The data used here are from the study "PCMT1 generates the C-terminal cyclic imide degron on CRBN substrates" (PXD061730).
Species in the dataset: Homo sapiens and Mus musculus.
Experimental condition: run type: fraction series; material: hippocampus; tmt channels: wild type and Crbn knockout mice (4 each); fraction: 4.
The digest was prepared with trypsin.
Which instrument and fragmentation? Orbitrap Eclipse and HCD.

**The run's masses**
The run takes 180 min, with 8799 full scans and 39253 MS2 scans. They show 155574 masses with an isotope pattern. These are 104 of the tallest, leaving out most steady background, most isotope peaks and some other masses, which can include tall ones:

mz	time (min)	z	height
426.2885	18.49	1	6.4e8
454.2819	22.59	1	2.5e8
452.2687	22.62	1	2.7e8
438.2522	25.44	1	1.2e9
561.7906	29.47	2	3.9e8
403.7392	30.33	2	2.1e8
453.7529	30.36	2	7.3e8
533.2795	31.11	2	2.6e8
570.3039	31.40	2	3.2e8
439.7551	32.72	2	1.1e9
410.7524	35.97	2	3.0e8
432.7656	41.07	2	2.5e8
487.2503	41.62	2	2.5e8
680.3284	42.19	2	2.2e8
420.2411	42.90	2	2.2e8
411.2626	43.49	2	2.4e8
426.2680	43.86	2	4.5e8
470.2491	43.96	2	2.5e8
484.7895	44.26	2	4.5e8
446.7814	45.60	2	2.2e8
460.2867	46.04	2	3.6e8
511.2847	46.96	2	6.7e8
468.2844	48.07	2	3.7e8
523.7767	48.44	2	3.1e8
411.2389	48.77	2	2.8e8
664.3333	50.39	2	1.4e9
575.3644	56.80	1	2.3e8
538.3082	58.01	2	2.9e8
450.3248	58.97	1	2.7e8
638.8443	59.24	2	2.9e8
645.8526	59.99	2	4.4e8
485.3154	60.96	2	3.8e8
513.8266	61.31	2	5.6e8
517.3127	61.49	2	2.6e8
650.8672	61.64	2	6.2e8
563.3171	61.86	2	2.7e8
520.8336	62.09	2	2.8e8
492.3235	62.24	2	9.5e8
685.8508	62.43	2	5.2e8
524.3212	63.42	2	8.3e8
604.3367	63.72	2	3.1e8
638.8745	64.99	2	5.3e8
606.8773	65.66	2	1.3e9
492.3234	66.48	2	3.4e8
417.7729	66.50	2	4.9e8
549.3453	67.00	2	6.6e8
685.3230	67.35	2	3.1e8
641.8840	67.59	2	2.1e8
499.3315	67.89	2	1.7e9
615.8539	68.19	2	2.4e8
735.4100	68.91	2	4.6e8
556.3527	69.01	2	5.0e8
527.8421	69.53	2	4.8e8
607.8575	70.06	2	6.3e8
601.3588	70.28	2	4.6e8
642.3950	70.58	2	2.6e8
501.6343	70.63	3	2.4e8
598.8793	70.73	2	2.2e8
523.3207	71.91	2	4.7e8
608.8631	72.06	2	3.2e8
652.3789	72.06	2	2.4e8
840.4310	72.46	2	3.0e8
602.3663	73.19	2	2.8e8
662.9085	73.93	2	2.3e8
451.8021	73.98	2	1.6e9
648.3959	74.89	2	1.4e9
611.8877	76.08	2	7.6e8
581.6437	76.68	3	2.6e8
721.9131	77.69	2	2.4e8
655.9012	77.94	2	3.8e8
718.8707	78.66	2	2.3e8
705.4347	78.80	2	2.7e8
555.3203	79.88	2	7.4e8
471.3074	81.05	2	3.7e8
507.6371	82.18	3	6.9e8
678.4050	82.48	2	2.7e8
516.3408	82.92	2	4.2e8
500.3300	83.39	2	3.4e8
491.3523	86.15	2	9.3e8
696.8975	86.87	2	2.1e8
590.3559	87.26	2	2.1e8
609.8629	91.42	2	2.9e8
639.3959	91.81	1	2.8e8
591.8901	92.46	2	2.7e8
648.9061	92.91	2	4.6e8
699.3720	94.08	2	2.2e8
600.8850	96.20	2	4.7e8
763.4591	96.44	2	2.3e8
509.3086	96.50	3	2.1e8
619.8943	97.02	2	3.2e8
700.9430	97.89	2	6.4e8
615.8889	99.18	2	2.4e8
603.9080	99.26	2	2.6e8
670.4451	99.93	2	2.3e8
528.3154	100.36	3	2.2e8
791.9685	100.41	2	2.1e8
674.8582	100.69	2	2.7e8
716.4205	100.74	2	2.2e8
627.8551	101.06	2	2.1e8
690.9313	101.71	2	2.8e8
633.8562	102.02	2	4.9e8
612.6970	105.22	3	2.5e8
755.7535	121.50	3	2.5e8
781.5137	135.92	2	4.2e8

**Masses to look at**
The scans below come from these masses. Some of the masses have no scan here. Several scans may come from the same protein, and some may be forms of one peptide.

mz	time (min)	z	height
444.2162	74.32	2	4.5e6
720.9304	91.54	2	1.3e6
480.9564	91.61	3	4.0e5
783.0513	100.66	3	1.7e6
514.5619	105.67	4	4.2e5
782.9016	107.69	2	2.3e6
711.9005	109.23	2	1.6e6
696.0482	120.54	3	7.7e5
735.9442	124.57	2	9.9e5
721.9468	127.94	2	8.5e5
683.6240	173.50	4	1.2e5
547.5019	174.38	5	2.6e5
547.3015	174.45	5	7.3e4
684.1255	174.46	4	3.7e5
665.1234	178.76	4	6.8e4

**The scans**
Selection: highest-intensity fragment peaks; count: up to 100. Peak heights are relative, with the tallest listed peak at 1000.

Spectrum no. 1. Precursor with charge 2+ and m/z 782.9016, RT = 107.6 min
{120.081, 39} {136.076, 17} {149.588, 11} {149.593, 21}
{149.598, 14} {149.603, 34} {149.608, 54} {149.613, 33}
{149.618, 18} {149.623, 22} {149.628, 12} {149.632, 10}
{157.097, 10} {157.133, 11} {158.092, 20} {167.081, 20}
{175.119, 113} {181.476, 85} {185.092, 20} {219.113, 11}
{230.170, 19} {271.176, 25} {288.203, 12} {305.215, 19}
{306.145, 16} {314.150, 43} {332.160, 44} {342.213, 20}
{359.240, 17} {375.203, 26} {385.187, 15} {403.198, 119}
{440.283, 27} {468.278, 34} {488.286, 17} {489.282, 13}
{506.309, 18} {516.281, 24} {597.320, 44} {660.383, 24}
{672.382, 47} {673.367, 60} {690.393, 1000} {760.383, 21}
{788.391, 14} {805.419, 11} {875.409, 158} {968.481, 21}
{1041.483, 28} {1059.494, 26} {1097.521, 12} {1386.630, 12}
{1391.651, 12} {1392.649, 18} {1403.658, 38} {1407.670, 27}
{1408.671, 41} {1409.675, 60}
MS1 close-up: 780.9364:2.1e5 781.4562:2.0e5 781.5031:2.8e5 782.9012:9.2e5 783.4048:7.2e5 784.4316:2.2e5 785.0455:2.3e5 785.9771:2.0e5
Explained peaks: 175.119: y1 | 288.203: y2 | 359.240: y3 | 506.309: y4 | 690.393: y6 | 805.419: y7 | 968.481: y8 | 1097.521: y9 | 468.278: b1 | 597.320: b2 | 760.383: b3 | 875.409: b4 | 1059.494: b6 | 158.092: y1-NH3 | 271.176: y2-NH3 | 342.213: y3-NH3 | 489.282: y4-NH3 | 672.382: y6-H2O | 673.367: y6-NH3 | 788.391: y7-NH3 | 1041.483: b6-H2O | 440.283: a1 | 157.097: internal PS-CO | 167.081: internal PS-H2O | 185.092: internal PS | 219.113: internal FA | 306.145: internal SFA | 314.150: internal PSF-H2O | 332.160: internal PSF | 403.198: internal PSFA | 516.281: internal PSFAI | 120.081: Imm-F | 136.076: Imm-Y | 305.215: tag ion
Plausible peptides:
#1 [TMTpro]-YEYDPSFAIR | almost certain
From: 5'-nucleotidase domain-containing protein 3 (Nt5dc3, Q3UHB1)

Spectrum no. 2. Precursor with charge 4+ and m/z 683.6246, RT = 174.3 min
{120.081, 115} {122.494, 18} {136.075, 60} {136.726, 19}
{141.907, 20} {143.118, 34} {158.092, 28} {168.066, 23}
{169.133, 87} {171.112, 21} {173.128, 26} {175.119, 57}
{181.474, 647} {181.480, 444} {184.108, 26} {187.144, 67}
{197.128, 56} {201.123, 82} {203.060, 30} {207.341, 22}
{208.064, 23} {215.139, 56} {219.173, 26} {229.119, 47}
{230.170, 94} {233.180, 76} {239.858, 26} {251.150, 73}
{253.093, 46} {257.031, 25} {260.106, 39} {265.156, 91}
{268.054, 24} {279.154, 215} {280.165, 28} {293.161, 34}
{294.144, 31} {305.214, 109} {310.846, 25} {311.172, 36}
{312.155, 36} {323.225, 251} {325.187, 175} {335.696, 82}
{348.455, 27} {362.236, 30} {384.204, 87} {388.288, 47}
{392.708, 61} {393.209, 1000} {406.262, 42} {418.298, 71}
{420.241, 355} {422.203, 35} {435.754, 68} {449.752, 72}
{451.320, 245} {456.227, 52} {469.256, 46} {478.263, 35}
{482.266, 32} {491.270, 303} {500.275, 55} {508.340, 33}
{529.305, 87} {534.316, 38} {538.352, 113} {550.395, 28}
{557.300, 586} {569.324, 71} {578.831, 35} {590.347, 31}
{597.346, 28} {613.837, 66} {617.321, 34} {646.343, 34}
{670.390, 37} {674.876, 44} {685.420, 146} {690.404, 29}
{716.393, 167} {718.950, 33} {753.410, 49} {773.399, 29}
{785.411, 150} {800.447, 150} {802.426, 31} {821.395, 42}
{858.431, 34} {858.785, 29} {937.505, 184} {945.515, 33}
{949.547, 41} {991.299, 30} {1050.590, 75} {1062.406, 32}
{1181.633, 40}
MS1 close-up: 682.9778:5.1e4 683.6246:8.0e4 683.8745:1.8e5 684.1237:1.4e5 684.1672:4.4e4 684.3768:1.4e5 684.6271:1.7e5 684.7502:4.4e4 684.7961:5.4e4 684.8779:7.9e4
Explained peaks: 451.320: y1 | 538.352: y2 | 685.420: y3 | 800.447: y4 | 937.505: y5 | 469.256: y5++ | 1050.590: y6 | 1181.633: y7 | 753.410: y10++ | 420.241: b1 | 557.300: b2 | 279.154: b2++ | 670.390: b3 | 335.696: b3++ | 785.411: b4 | 393.209: b4++ | 449.752: b5++ | 500.275: b6++ | 613.837: b8++ | 646.343: y8-H2O++ | 384.204: b4-H2O++ | 491.270: b6-H2O++ | 529.305: a2 | 169.133: internal PV-CO | 187.144: internal IT-CO | 197.128: internal PV | 201.123: internal ID-CO | 215.139: internal IT | 229.119: internal ID | 251.150: internal HI | 253.093: internal HD | 260.106: internal QM | 311.172: internal NPV | 325.187: internal INP | 456.227: internal PVQM | 120.081: Imm-F | 305.214: tag ion
Plausible peptides:
#1 [TMTpro]-DHIDITINPVQMLHDFSK[TMTpro] | almost certain
From: Disintegrin and metalloproteinase domain-containing protein 23 (Adam23, Q9R1V7)

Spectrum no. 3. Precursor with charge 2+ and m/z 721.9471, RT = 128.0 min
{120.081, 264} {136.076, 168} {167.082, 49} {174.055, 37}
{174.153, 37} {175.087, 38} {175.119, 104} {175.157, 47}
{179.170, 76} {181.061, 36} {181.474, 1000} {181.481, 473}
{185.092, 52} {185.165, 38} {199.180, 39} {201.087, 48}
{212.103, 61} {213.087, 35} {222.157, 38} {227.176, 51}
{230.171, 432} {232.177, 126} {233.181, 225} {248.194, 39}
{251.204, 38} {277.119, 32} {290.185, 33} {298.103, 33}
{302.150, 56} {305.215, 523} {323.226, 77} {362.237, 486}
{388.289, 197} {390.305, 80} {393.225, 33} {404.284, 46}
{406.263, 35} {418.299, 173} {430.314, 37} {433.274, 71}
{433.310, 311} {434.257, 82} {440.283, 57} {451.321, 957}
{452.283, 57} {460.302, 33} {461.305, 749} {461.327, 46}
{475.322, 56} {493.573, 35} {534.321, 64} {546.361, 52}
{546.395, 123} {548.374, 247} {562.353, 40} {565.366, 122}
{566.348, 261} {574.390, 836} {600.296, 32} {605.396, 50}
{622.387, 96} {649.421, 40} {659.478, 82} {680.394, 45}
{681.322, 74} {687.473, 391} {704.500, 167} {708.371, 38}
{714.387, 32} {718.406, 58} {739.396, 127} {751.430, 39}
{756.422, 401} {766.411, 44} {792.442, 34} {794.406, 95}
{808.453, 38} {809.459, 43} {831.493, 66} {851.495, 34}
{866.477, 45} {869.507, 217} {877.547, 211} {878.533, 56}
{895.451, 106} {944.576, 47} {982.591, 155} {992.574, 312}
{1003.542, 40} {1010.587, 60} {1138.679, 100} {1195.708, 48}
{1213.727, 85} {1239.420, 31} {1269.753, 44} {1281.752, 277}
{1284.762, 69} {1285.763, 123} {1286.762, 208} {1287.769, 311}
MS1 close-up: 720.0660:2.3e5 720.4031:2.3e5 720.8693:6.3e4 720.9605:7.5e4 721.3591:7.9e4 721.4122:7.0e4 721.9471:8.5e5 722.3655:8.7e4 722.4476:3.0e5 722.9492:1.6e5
Explained peaks: 451.321: y1 | 566.348: y2 | 756.422: y3 | 869.507: y4 | 982.591: y5 | 362.237: b1 | 461.305: b2 | 574.390: b3 | 687.473: b4 | 877.547: b5 | 992.574: b6 | 739.396: y3-NH3 | 851.495: y4-H2O | 433.310: a2 | 546.395: a3 | 659.478: a4 | 305.215: tag ion
Plausible peptides:
#1 [TMTpro]-GVLLW[Trp->Kynurenin]DK[TMTpro] | highly likely
From: 5'-nucleotidase domain-containing protein 3 (Nt5dc3, Q3UHB1)

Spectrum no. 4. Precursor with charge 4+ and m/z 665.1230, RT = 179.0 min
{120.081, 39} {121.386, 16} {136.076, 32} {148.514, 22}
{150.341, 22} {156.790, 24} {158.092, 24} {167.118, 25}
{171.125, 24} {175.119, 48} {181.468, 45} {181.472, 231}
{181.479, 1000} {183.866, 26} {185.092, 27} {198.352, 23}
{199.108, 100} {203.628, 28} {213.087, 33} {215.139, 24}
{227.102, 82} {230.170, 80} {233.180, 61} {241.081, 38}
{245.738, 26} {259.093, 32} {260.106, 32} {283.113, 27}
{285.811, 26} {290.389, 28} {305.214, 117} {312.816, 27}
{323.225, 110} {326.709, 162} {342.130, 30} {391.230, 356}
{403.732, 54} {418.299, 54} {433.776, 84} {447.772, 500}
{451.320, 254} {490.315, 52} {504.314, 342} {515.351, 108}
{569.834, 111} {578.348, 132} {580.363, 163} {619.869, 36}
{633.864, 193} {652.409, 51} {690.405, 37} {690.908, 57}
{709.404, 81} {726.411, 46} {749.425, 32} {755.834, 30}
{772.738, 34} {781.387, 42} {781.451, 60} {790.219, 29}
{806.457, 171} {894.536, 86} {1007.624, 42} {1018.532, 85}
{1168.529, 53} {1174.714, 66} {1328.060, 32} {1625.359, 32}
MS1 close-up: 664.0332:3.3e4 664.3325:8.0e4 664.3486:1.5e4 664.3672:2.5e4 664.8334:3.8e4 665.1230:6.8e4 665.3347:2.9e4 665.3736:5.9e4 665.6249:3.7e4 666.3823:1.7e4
Explained peaks: 451.320: y1 | 580.363: y2 | 709.404: y3 | 806.457: y4 | 403.732: y4++ | 515.351: b2 | 652.409: b3 | 326.709: b3++ | 781.451: b4 | 391.230: b4++ | 894.536: b5 | 447.772: b5++ | 1007.624: b6 | 504.314: b6++ | 569.834: b7++ | 633.864: b8++ | 690.405: b9++ | 1018.532: y6-H2O | 199.108: internal TP | 227.102: internal PE | 241.081: internal EE-H2O | 259.093: internal EE | 260.106: internal MQ | 305.214: tag ion | 690.908: b9++ isotope
Plausible peptides:
#1 [TMTpro]-PLHELIMQLLEETPEEK[TMTpro] | almost certain
From: Platelet-activating factor acetylhydrolase IB subunit alpha2 (Pafah1b2, Q61206)

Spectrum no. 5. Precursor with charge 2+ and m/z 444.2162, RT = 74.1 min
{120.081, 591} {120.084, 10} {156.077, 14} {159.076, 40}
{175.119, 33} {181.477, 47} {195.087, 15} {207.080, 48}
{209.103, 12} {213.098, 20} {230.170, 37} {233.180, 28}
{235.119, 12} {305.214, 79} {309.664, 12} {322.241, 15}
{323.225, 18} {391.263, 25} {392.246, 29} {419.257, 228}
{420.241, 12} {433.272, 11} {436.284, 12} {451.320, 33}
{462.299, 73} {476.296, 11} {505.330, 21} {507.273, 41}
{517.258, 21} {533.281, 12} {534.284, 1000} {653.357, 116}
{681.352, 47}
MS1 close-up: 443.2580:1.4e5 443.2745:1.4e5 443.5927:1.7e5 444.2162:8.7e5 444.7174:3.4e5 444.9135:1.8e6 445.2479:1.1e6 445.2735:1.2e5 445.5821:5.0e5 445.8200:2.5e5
Explained peaks: -
Plausible peptides: none found

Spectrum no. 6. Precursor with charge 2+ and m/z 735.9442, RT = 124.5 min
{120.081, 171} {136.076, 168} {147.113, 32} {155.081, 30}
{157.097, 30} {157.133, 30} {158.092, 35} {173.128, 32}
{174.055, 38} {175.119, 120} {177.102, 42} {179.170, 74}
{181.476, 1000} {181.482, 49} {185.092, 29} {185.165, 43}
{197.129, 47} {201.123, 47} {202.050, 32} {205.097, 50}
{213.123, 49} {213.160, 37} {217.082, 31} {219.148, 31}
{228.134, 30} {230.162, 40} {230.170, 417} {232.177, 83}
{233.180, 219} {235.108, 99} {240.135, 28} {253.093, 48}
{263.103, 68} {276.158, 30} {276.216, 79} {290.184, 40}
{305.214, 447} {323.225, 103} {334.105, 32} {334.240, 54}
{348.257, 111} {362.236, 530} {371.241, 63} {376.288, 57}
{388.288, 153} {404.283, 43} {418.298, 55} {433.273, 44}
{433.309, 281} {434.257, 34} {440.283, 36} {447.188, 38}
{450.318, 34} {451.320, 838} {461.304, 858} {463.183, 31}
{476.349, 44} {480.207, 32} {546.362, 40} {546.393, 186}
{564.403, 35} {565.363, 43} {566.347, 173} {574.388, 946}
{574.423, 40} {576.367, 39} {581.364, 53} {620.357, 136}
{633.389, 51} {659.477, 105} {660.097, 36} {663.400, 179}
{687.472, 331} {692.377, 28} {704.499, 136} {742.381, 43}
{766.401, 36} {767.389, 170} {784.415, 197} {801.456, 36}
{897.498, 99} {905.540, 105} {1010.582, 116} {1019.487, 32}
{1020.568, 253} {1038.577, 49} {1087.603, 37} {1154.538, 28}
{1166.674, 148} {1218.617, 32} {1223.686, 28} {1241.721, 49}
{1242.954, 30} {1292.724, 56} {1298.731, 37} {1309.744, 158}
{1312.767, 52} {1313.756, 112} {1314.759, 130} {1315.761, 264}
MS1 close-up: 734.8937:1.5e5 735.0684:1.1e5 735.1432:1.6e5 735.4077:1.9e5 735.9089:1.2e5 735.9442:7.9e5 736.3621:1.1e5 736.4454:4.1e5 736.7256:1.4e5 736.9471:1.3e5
Against scan 3, this peptide measures about 27.99 Da heavier. Recurring here: scan 3's b1, b2, b3, b4, y1 and y2. Shifted by that mass: that scan's b5 to 905.540, b6 to 1020.568, y3 to 784.415, y4 to 897.498, y5 to 1010.582.
Explained peaks: 451.320: y1 | 566.347: y2 | 784.415: y3 | 897.498: y4 | 1010.582: y5 | 362.236: b1 | 461.304: b2 | 574.388: b3 | 687.472: b4 | 905.540: b5 | 1020.568: b6 | 766.401: y3-H2O | 767.389: y3-NH3 | 334.240: a1 | 433.309: a2 | 546.393: a3 | 659.477: a4 | 185.165: internal VL-CO | 213.160: internal VL | 334.105: internal W[Dioxidation]D | 447.188: internal LW[Dioxidation]D | 305.214: tag ion
Plausible peptides:
#1 [TMTpro]-GVLLW[Dioxidation]DK[TMTpro] | highly likely
From: 5'-nucleotidase domain-containing protein 3 (Nt5dc3, Q3UHB1)

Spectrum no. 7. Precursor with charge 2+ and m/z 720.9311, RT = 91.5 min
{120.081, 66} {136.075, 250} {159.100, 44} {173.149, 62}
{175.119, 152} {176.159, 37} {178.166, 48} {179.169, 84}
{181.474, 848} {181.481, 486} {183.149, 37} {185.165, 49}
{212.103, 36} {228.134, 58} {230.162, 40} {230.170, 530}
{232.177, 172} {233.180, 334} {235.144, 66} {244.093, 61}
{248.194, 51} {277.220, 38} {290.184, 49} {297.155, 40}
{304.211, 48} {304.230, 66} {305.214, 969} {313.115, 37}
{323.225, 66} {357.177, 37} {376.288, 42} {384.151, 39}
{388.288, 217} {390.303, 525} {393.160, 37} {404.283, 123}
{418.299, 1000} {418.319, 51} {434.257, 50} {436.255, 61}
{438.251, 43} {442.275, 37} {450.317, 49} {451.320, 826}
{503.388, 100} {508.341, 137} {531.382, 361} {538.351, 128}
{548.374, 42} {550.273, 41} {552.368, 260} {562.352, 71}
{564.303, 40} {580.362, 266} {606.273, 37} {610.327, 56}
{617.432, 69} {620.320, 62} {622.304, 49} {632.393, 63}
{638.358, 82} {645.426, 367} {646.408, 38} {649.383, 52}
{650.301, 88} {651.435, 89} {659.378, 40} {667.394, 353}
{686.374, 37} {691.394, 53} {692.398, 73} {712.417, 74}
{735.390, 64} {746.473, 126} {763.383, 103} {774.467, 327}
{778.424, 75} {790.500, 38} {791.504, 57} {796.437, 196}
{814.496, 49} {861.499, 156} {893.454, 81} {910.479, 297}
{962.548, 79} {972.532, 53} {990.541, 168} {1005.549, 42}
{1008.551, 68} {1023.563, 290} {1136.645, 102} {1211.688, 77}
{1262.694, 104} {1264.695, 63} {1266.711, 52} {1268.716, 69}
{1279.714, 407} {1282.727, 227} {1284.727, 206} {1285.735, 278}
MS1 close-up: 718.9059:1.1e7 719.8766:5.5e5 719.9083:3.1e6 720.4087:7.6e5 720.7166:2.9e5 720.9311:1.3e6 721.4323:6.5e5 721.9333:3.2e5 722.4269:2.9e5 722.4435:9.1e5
Explained peaks: 451.320: y1 | 580.362: y2 | 667.394: y3 | 796.437: y4 | 910.479: y5 | 1023.563: y6 | 418.299: b1 | 531.382: b2 | 645.426: b3 | 774.467: b4 | 861.499: b5 | 990.541: b6 | 562.352: y2-H2O | 649.383: y3-H2O | 778.424: y4-H2O | 893.454: y5-NH3 | 1005.549: y6-H2O | 972.532: b6-H2O | 390.303: a1 | 503.388: a2 | 617.432: a3 | 746.473: a4 | 962.548: a6 | 712.417: precursor-NH3++ | 357.177: internal LNE | 305.214: tag ion
Plausible peptides:
#1 [TMTpro]-LLNESEK[TMTpro] | almost certain
From: Transcription factor SOX-9 (Sox9, Q04887) (or a close relative)

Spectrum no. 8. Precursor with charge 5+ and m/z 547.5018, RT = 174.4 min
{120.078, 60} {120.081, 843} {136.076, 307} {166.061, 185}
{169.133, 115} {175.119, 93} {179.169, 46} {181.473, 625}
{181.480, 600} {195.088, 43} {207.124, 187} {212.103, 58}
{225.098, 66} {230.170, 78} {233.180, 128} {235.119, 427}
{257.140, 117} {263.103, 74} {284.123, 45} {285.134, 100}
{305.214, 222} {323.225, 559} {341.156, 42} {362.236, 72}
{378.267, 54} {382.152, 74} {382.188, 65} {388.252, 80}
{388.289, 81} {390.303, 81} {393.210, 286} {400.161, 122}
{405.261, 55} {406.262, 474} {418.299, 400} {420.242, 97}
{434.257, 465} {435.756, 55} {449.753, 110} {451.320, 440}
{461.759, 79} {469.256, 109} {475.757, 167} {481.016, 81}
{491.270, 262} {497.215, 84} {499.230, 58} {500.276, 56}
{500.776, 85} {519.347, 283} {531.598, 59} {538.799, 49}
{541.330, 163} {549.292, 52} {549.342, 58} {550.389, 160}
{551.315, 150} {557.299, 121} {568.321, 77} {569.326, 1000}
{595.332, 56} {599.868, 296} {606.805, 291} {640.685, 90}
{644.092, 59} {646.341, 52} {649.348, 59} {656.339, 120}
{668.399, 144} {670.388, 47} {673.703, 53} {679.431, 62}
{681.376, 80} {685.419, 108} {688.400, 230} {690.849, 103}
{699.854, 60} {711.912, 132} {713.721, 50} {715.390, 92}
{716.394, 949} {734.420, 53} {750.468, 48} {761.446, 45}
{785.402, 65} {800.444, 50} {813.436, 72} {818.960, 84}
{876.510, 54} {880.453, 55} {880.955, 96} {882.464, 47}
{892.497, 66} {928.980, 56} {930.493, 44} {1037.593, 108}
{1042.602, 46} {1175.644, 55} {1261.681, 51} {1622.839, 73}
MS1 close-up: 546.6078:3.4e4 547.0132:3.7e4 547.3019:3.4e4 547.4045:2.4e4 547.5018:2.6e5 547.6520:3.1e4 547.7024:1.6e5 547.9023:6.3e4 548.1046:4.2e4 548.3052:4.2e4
Explained peaks: 451.320: y1 | 685.419: y3 | 800.444: y4 | 469.256: y5++ | 420.242: b1 | 557.299: b2 | 670.388: b3 | 785.402: b4 | 393.210: b4++ | 449.753: b5++ | 500.276: b6++ | 668.399: y3-NH3 | 646.341: y8-H2O++ | 491.270: b6-H2O++ | 120.081: Imm-F | 305.214: tag ion | 500.776: b6++ isotope
Plausible peptides:
#1 [TMTpro]-DHIDITINPVQMLHDFSK[TMTpro] as its M+2 isotope | almost certain
From: Disintegrin and metalloproteinase domain-containing protein 23 (Adam23, Q9R1V7)

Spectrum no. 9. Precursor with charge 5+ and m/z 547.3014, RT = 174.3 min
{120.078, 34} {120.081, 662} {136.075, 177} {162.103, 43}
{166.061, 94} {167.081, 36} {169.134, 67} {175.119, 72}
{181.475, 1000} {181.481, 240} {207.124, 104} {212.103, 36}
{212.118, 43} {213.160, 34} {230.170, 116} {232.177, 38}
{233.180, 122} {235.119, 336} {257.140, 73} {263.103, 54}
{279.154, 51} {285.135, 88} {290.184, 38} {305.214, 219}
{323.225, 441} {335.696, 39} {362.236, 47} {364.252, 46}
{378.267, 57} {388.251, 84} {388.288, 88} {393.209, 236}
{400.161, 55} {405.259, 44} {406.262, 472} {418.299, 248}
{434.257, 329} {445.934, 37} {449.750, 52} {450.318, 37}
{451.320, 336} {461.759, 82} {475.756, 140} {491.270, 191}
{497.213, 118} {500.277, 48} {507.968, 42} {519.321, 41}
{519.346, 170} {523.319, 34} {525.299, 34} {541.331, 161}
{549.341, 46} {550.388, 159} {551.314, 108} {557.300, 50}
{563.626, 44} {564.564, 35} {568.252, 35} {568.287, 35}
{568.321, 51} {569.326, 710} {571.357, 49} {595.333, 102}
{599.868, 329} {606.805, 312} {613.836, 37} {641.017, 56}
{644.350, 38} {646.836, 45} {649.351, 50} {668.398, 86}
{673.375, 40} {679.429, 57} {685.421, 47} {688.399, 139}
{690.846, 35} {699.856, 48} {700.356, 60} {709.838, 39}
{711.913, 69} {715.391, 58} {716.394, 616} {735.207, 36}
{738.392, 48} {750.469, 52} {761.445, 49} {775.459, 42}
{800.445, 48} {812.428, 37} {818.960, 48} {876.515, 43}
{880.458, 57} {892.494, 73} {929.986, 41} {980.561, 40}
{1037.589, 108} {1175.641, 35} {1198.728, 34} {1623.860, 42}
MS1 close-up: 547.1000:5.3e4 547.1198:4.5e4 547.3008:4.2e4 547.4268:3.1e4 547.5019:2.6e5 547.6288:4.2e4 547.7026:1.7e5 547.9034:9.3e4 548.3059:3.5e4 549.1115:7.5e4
Explained peaks: 451.320: y1 | 685.421: y3 | 800.445: y4 | 557.300: b2 | 279.154: b2++ | 335.696: b3++ | 393.209: b4++ | 449.750: b5++ | 500.277: b6++ | 613.836: b8++ | 668.398: y3-NH3 | 646.836: y8-NH3++ | 491.270: b6-H2O++ | 120.081: Imm-F | 305.214: tag ion
Plausible peptides:
#1 [TMTpro]-DHIDITINPVQMLHDFSK[TMTpro] as its M+1 isotope | highly likely
From: Disintegrin and metalloproteinase domain-containing protein 23 (Adam23, Q9R1V7)

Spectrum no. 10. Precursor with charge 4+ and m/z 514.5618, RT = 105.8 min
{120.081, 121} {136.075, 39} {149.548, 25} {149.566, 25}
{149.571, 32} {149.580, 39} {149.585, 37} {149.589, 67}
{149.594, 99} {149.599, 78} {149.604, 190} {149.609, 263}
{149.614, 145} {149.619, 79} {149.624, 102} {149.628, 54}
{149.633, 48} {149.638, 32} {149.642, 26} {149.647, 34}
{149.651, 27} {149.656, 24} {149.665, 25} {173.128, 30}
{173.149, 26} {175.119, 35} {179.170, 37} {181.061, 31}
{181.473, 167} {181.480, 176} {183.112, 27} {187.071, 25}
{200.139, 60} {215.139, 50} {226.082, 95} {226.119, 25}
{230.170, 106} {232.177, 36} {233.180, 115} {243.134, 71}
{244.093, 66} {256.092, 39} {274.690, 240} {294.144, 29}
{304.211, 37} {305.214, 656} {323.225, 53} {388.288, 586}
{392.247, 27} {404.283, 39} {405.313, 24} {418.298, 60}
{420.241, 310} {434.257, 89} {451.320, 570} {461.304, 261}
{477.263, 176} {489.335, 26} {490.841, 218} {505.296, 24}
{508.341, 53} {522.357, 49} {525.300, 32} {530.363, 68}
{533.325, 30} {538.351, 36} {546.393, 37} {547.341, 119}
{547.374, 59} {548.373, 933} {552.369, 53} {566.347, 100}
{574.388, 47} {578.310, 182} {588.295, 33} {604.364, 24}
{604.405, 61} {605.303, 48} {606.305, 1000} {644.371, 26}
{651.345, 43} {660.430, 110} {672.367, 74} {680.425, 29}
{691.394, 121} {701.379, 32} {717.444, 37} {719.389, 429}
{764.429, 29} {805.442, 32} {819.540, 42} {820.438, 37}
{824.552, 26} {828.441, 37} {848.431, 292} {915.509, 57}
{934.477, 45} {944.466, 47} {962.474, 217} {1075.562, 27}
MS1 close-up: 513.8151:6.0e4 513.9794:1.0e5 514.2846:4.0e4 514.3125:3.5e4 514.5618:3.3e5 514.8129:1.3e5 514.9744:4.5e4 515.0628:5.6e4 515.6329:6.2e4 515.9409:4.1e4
Explained peaks: 451.320: y1 | 548.373: y2 | 274.690: y2++ | 490.841: y3++ | 604.405: y5++ | 420.241: b1 | 477.263: b2 | 606.305: b3 | 719.389: b4 | 848.431: b5 | 962.474: b6 | 1075.562: b7 | 530.363: y2-H2O | 588.295: b3-H2O | 701.379: b4-H2O | 944.466: b6-H2O | 392.247: a1 | 578.310: a3 | 691.394: a4 | 820.438: a5 | 934.477: a6 | 187.071: internal GE | 215.139: internal EL-CO | 226.082: internal EN-H2O | 243.134: internal EL | 244.093: internal EN | 546.393: internal IK[TMTpro] | 305.214: tag ion
Plausible peptides:
#1 [TMTpro]-N[Deamidated]GELENIK[TMTpro]PK[TMTpro] | almost certain
From: Platelet-activating factor acetylhydrolase IB subunit alpha2 (Pafah1b2, Q61206)

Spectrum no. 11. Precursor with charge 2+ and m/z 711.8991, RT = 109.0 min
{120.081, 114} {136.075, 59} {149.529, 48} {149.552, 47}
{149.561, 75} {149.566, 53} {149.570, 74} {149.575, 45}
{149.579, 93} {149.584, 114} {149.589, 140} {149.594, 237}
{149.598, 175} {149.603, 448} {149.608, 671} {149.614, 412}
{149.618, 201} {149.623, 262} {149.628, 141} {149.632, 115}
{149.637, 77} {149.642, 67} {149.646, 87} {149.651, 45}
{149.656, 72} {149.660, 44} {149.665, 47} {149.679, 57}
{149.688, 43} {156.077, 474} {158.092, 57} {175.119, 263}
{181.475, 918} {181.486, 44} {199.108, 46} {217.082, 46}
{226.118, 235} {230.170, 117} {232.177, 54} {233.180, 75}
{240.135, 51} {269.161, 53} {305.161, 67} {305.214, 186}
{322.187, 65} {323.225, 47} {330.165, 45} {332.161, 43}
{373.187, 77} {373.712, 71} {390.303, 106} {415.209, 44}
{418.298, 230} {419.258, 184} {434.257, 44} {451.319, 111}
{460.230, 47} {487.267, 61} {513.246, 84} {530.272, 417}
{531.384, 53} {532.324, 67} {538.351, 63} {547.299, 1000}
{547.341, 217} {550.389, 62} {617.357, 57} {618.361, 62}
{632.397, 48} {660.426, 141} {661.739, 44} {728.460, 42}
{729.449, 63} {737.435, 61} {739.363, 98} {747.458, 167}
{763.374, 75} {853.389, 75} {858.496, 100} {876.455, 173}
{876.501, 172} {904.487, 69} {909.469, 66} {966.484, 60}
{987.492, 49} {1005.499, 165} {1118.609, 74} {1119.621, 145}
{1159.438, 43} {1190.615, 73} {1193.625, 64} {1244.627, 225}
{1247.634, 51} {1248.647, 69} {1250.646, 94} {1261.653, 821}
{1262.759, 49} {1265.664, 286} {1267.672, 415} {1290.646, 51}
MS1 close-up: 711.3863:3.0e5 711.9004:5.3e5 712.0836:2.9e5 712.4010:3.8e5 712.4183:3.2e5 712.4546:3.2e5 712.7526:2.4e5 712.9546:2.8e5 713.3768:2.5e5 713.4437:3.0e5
Explained peaks: 175.119: y1 | 322.187: y2 | 547.299: y4 | 763.374: y6 | 876.455: y7 | 1005.499: y8 | 418.298: b1 | 547.341: b2 | 660.426: b3 | 747.458: b4 | 876.501: b5 | 158.092: y1-NH3 | 305.161: y2-NH3 | 530.272: y4-NH3 | 373.187: y6-H2O++ | 987.492: y8-H2O | 729.449: b4-H2O | 858.496: b5-H2O | 390.303: a1 | 330.165: internal ELS | 120.081: Imm-F | 305.214: tag ion
Plausible peptides:
#1 [TMTpro]-LELSEPQFR | almost certain
From: Autophagy-related protein 2 homolog A (Atg2a, Q6P4T0)

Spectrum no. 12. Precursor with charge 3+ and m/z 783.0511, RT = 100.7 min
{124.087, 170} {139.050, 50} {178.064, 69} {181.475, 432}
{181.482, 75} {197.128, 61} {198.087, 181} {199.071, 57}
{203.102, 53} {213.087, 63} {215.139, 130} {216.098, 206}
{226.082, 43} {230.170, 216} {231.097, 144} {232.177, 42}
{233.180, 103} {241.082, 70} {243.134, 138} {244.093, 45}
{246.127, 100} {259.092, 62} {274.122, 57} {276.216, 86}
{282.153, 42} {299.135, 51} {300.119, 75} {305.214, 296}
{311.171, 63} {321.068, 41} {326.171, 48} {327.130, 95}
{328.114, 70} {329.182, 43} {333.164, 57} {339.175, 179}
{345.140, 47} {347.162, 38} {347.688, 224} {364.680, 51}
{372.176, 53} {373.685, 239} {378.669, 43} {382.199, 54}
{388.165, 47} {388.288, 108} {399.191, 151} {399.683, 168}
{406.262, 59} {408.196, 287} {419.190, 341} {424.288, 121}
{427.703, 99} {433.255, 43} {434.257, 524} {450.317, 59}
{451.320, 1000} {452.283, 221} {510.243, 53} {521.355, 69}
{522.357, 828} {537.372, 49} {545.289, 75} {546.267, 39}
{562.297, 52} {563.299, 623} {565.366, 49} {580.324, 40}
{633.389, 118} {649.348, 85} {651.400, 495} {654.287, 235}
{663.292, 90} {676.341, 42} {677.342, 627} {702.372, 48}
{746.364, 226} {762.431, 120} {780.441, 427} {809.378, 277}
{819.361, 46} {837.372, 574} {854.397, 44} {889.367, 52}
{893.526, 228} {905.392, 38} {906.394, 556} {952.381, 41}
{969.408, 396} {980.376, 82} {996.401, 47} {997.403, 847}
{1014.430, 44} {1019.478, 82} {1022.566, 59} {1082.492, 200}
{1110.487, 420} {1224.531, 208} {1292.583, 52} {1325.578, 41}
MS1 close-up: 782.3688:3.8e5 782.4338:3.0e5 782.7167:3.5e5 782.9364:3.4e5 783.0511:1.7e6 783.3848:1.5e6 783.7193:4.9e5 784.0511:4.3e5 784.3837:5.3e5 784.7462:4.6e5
Explained peaks: 451.320: y1 | 522.357: y2 | 651.400: y3 | 780.441: y4 | 893.526: y5 | 1022.566: y6 | 434.257: b1 | 563.299: b2 | 677.342: b3 | 837.372: b4 | 997.403: b5 | 1110.487: b6 | 1224.531: b7 | 1325.578: b8 | 633.389: y3-H2O | 762.431: y4-H2O | 545.289: b2-H2O | 819.361: b4-H2O | 980.376: b5-NH3 | 406.262: a1 | 649.348: a3 | 809.378: a4 | 969.408: a5 | 1082.492: a6 | 198.087: internal NT-H2O | 203.102: internal TE-CO | 213.087: internal TE-H2O | 215.139: internal EL-CO | 216.098: internal NT | 226.082: internal EN-H2O | 231.097: internal TE | 241.082: internal EE-H2O | 243.134: internal EL | 244.093: internal EN | 246.127: internal C[Carbamidomethyl]L-CO | 259.092: internal EE | 274.122: internal C[Carbamidomethyl]L | 311.171: internal LNT-H2O | 321.068: internal C[Carbamidomethyl]C[Carbamidomethyl] | 327.130: internal NTE-H2O | 329.182: internal LNT | 345.140: internal NTE | 372.176: internal ELE | 388.165: internal C[Carbamidomethyl]LN | 305.214: tag ion
Plausible peptides:
#1 [TMTpro]-EENC[Carbamidomethyl]C[Carbamidomethyl]LNTELEEAK[TMTpro] | almost certain
From: Calcium-binding and coiled-coil domain-containing protein 1 (Calcoco1, Q8CGU1)

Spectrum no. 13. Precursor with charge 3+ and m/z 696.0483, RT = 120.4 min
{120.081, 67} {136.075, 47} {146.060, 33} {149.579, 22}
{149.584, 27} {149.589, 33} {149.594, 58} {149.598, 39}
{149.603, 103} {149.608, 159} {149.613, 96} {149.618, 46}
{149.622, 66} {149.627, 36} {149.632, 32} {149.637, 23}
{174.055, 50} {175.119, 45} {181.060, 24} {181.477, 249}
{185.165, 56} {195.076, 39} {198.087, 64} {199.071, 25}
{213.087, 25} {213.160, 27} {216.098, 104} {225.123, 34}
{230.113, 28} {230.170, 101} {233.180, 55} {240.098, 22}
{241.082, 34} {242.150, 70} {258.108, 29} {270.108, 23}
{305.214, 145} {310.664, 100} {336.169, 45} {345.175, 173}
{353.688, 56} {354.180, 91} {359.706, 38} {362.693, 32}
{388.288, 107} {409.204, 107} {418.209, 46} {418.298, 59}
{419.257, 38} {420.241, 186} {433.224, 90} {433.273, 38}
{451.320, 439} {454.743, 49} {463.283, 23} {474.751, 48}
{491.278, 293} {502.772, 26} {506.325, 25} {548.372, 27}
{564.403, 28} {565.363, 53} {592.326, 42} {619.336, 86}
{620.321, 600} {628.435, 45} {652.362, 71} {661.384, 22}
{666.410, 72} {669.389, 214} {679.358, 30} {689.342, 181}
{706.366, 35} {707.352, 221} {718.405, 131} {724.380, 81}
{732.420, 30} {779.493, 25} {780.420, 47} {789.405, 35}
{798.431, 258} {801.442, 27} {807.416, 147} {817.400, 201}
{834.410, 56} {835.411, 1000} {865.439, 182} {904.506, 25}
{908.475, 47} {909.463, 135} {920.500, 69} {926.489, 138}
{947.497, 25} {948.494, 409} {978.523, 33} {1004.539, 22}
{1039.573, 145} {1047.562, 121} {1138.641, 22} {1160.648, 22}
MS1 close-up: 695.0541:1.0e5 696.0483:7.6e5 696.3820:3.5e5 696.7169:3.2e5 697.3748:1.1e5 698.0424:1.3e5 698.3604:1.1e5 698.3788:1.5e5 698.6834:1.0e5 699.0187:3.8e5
Explained peaks: 451.320: y1 | 669.389: y2 | 798.431: y3 | 926.489: y4 | 1039.573: y5 | 1138.641: y6 | 420.241: b1 | 491.278: b2 | 620.321: b3 | 707.352: b4 | 835.411: b5 | 948.494: b6 | 1047.562: b7 | 1160.648: b8 | 652.362: y2-NH3 | 780.420: y3-H2O | 908.475: y4-H2O | 909.463: y4-NH3 | 454.743: y4-H2O++ | 689.342: b4-H2O | 817.400: b5-H2O | 463.283: a2 | 592.326: a3 | 679.358: a4 | 807.416: a5 | 920.500: a6 | 185.165: internal LV-CO | 198.087: internal SQ-H2O | 213.160: internal LV | 216.098: internal SQ | 230.113: internal QE-CO | 240.098: internal QE-H2O | 242.150: internal QL | 258.108: internal QE | 305.214: tag ion
Plausible peptides:
#1 [TMTpro]-DAESQLVLQEW[Dioxidation]K[TMTpro] | highly likely
From: 5'-nucleotidase domain-containing protein 3 (Nt5dc3, Q3UHB1)

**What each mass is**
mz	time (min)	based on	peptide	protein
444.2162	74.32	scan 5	unassigned	-
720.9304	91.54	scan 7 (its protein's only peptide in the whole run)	[TMTpro]-LLNESEK[TMTpro]	Sox9 (or a close relative) (rests on one peptide)
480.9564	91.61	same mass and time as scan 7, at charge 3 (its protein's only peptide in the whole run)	[TMTpro]-LLNESEK[TMTpro]	Sox9 (or a close relative) (rests on one peptide)
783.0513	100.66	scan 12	[TMTpro]-EENC[Carbamidomethyl]C[Carbamidomethyl]LNTELEEAK[TMTpro]	Calcoco1
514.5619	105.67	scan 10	[TMTpro]-N[Deamidated]GELENIK[TMTpro]PK[TMTpro]	Pafah1b2
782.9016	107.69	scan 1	[TMTpro]-YEYDPSFAIR	Nt5dc3
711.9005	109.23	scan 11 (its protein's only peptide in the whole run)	[TMTpro]-LELSEPQFR	Atg2a (rests on one peptide)
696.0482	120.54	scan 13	[TMTpro]-DAESQLVLQEW[Dioxidation]K[TMTpro]	Nt5dc3
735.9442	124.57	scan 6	[TMTpro]-GVLLW[Dioxidation]DK[TMTpro]	Nt5dc3
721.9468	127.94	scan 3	[TMTpro]-GVLLW[Trp->Kynurenin]DK[TMTpro]	Nt5dc3
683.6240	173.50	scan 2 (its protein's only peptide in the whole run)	[TMTpro]-DHIDITINPVQMLHDFSK[TMTpro]	Adam23 (rests on one peptide)
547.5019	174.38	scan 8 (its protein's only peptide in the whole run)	[TMTpro]-DHIDITINPVQMLHDFSK[TMTpro] as its M+2 isotope	Adam23 (rests on one peptide)
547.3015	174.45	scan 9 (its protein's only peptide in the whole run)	[TMTpro]-DHIDITINPVQMLHDFSK[TMTpro] as its M+1 isotope	Adam23 (rests on one peptide)
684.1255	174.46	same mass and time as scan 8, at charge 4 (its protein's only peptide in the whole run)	[TMTpro]-DHIDITINPVQMLHDFSK[TMTpro] as its M+2 isotope	Adam23 (rests on one peptide)
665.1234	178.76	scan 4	[TMTpro]-PLHELIMQLLEETPEEK[TMTpro]	Pafah1b2

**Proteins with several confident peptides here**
- Scans 1, 3, 6 and 13: 3 peptides of 5'-nucleotidase domain-containing protein 3 (Nt5dc3, Q3UHB1). These scans cover residues 137-146, 347-353 and 445-456 of its 546 residues.
- Scans 4 and 10: 2 peptides of Platelet-activating factor acetylhydrolase IB subunit alpha2 (Pafah1b2, Q61206). These scans cover residues 87-96 and 208-224 of its 229 residues.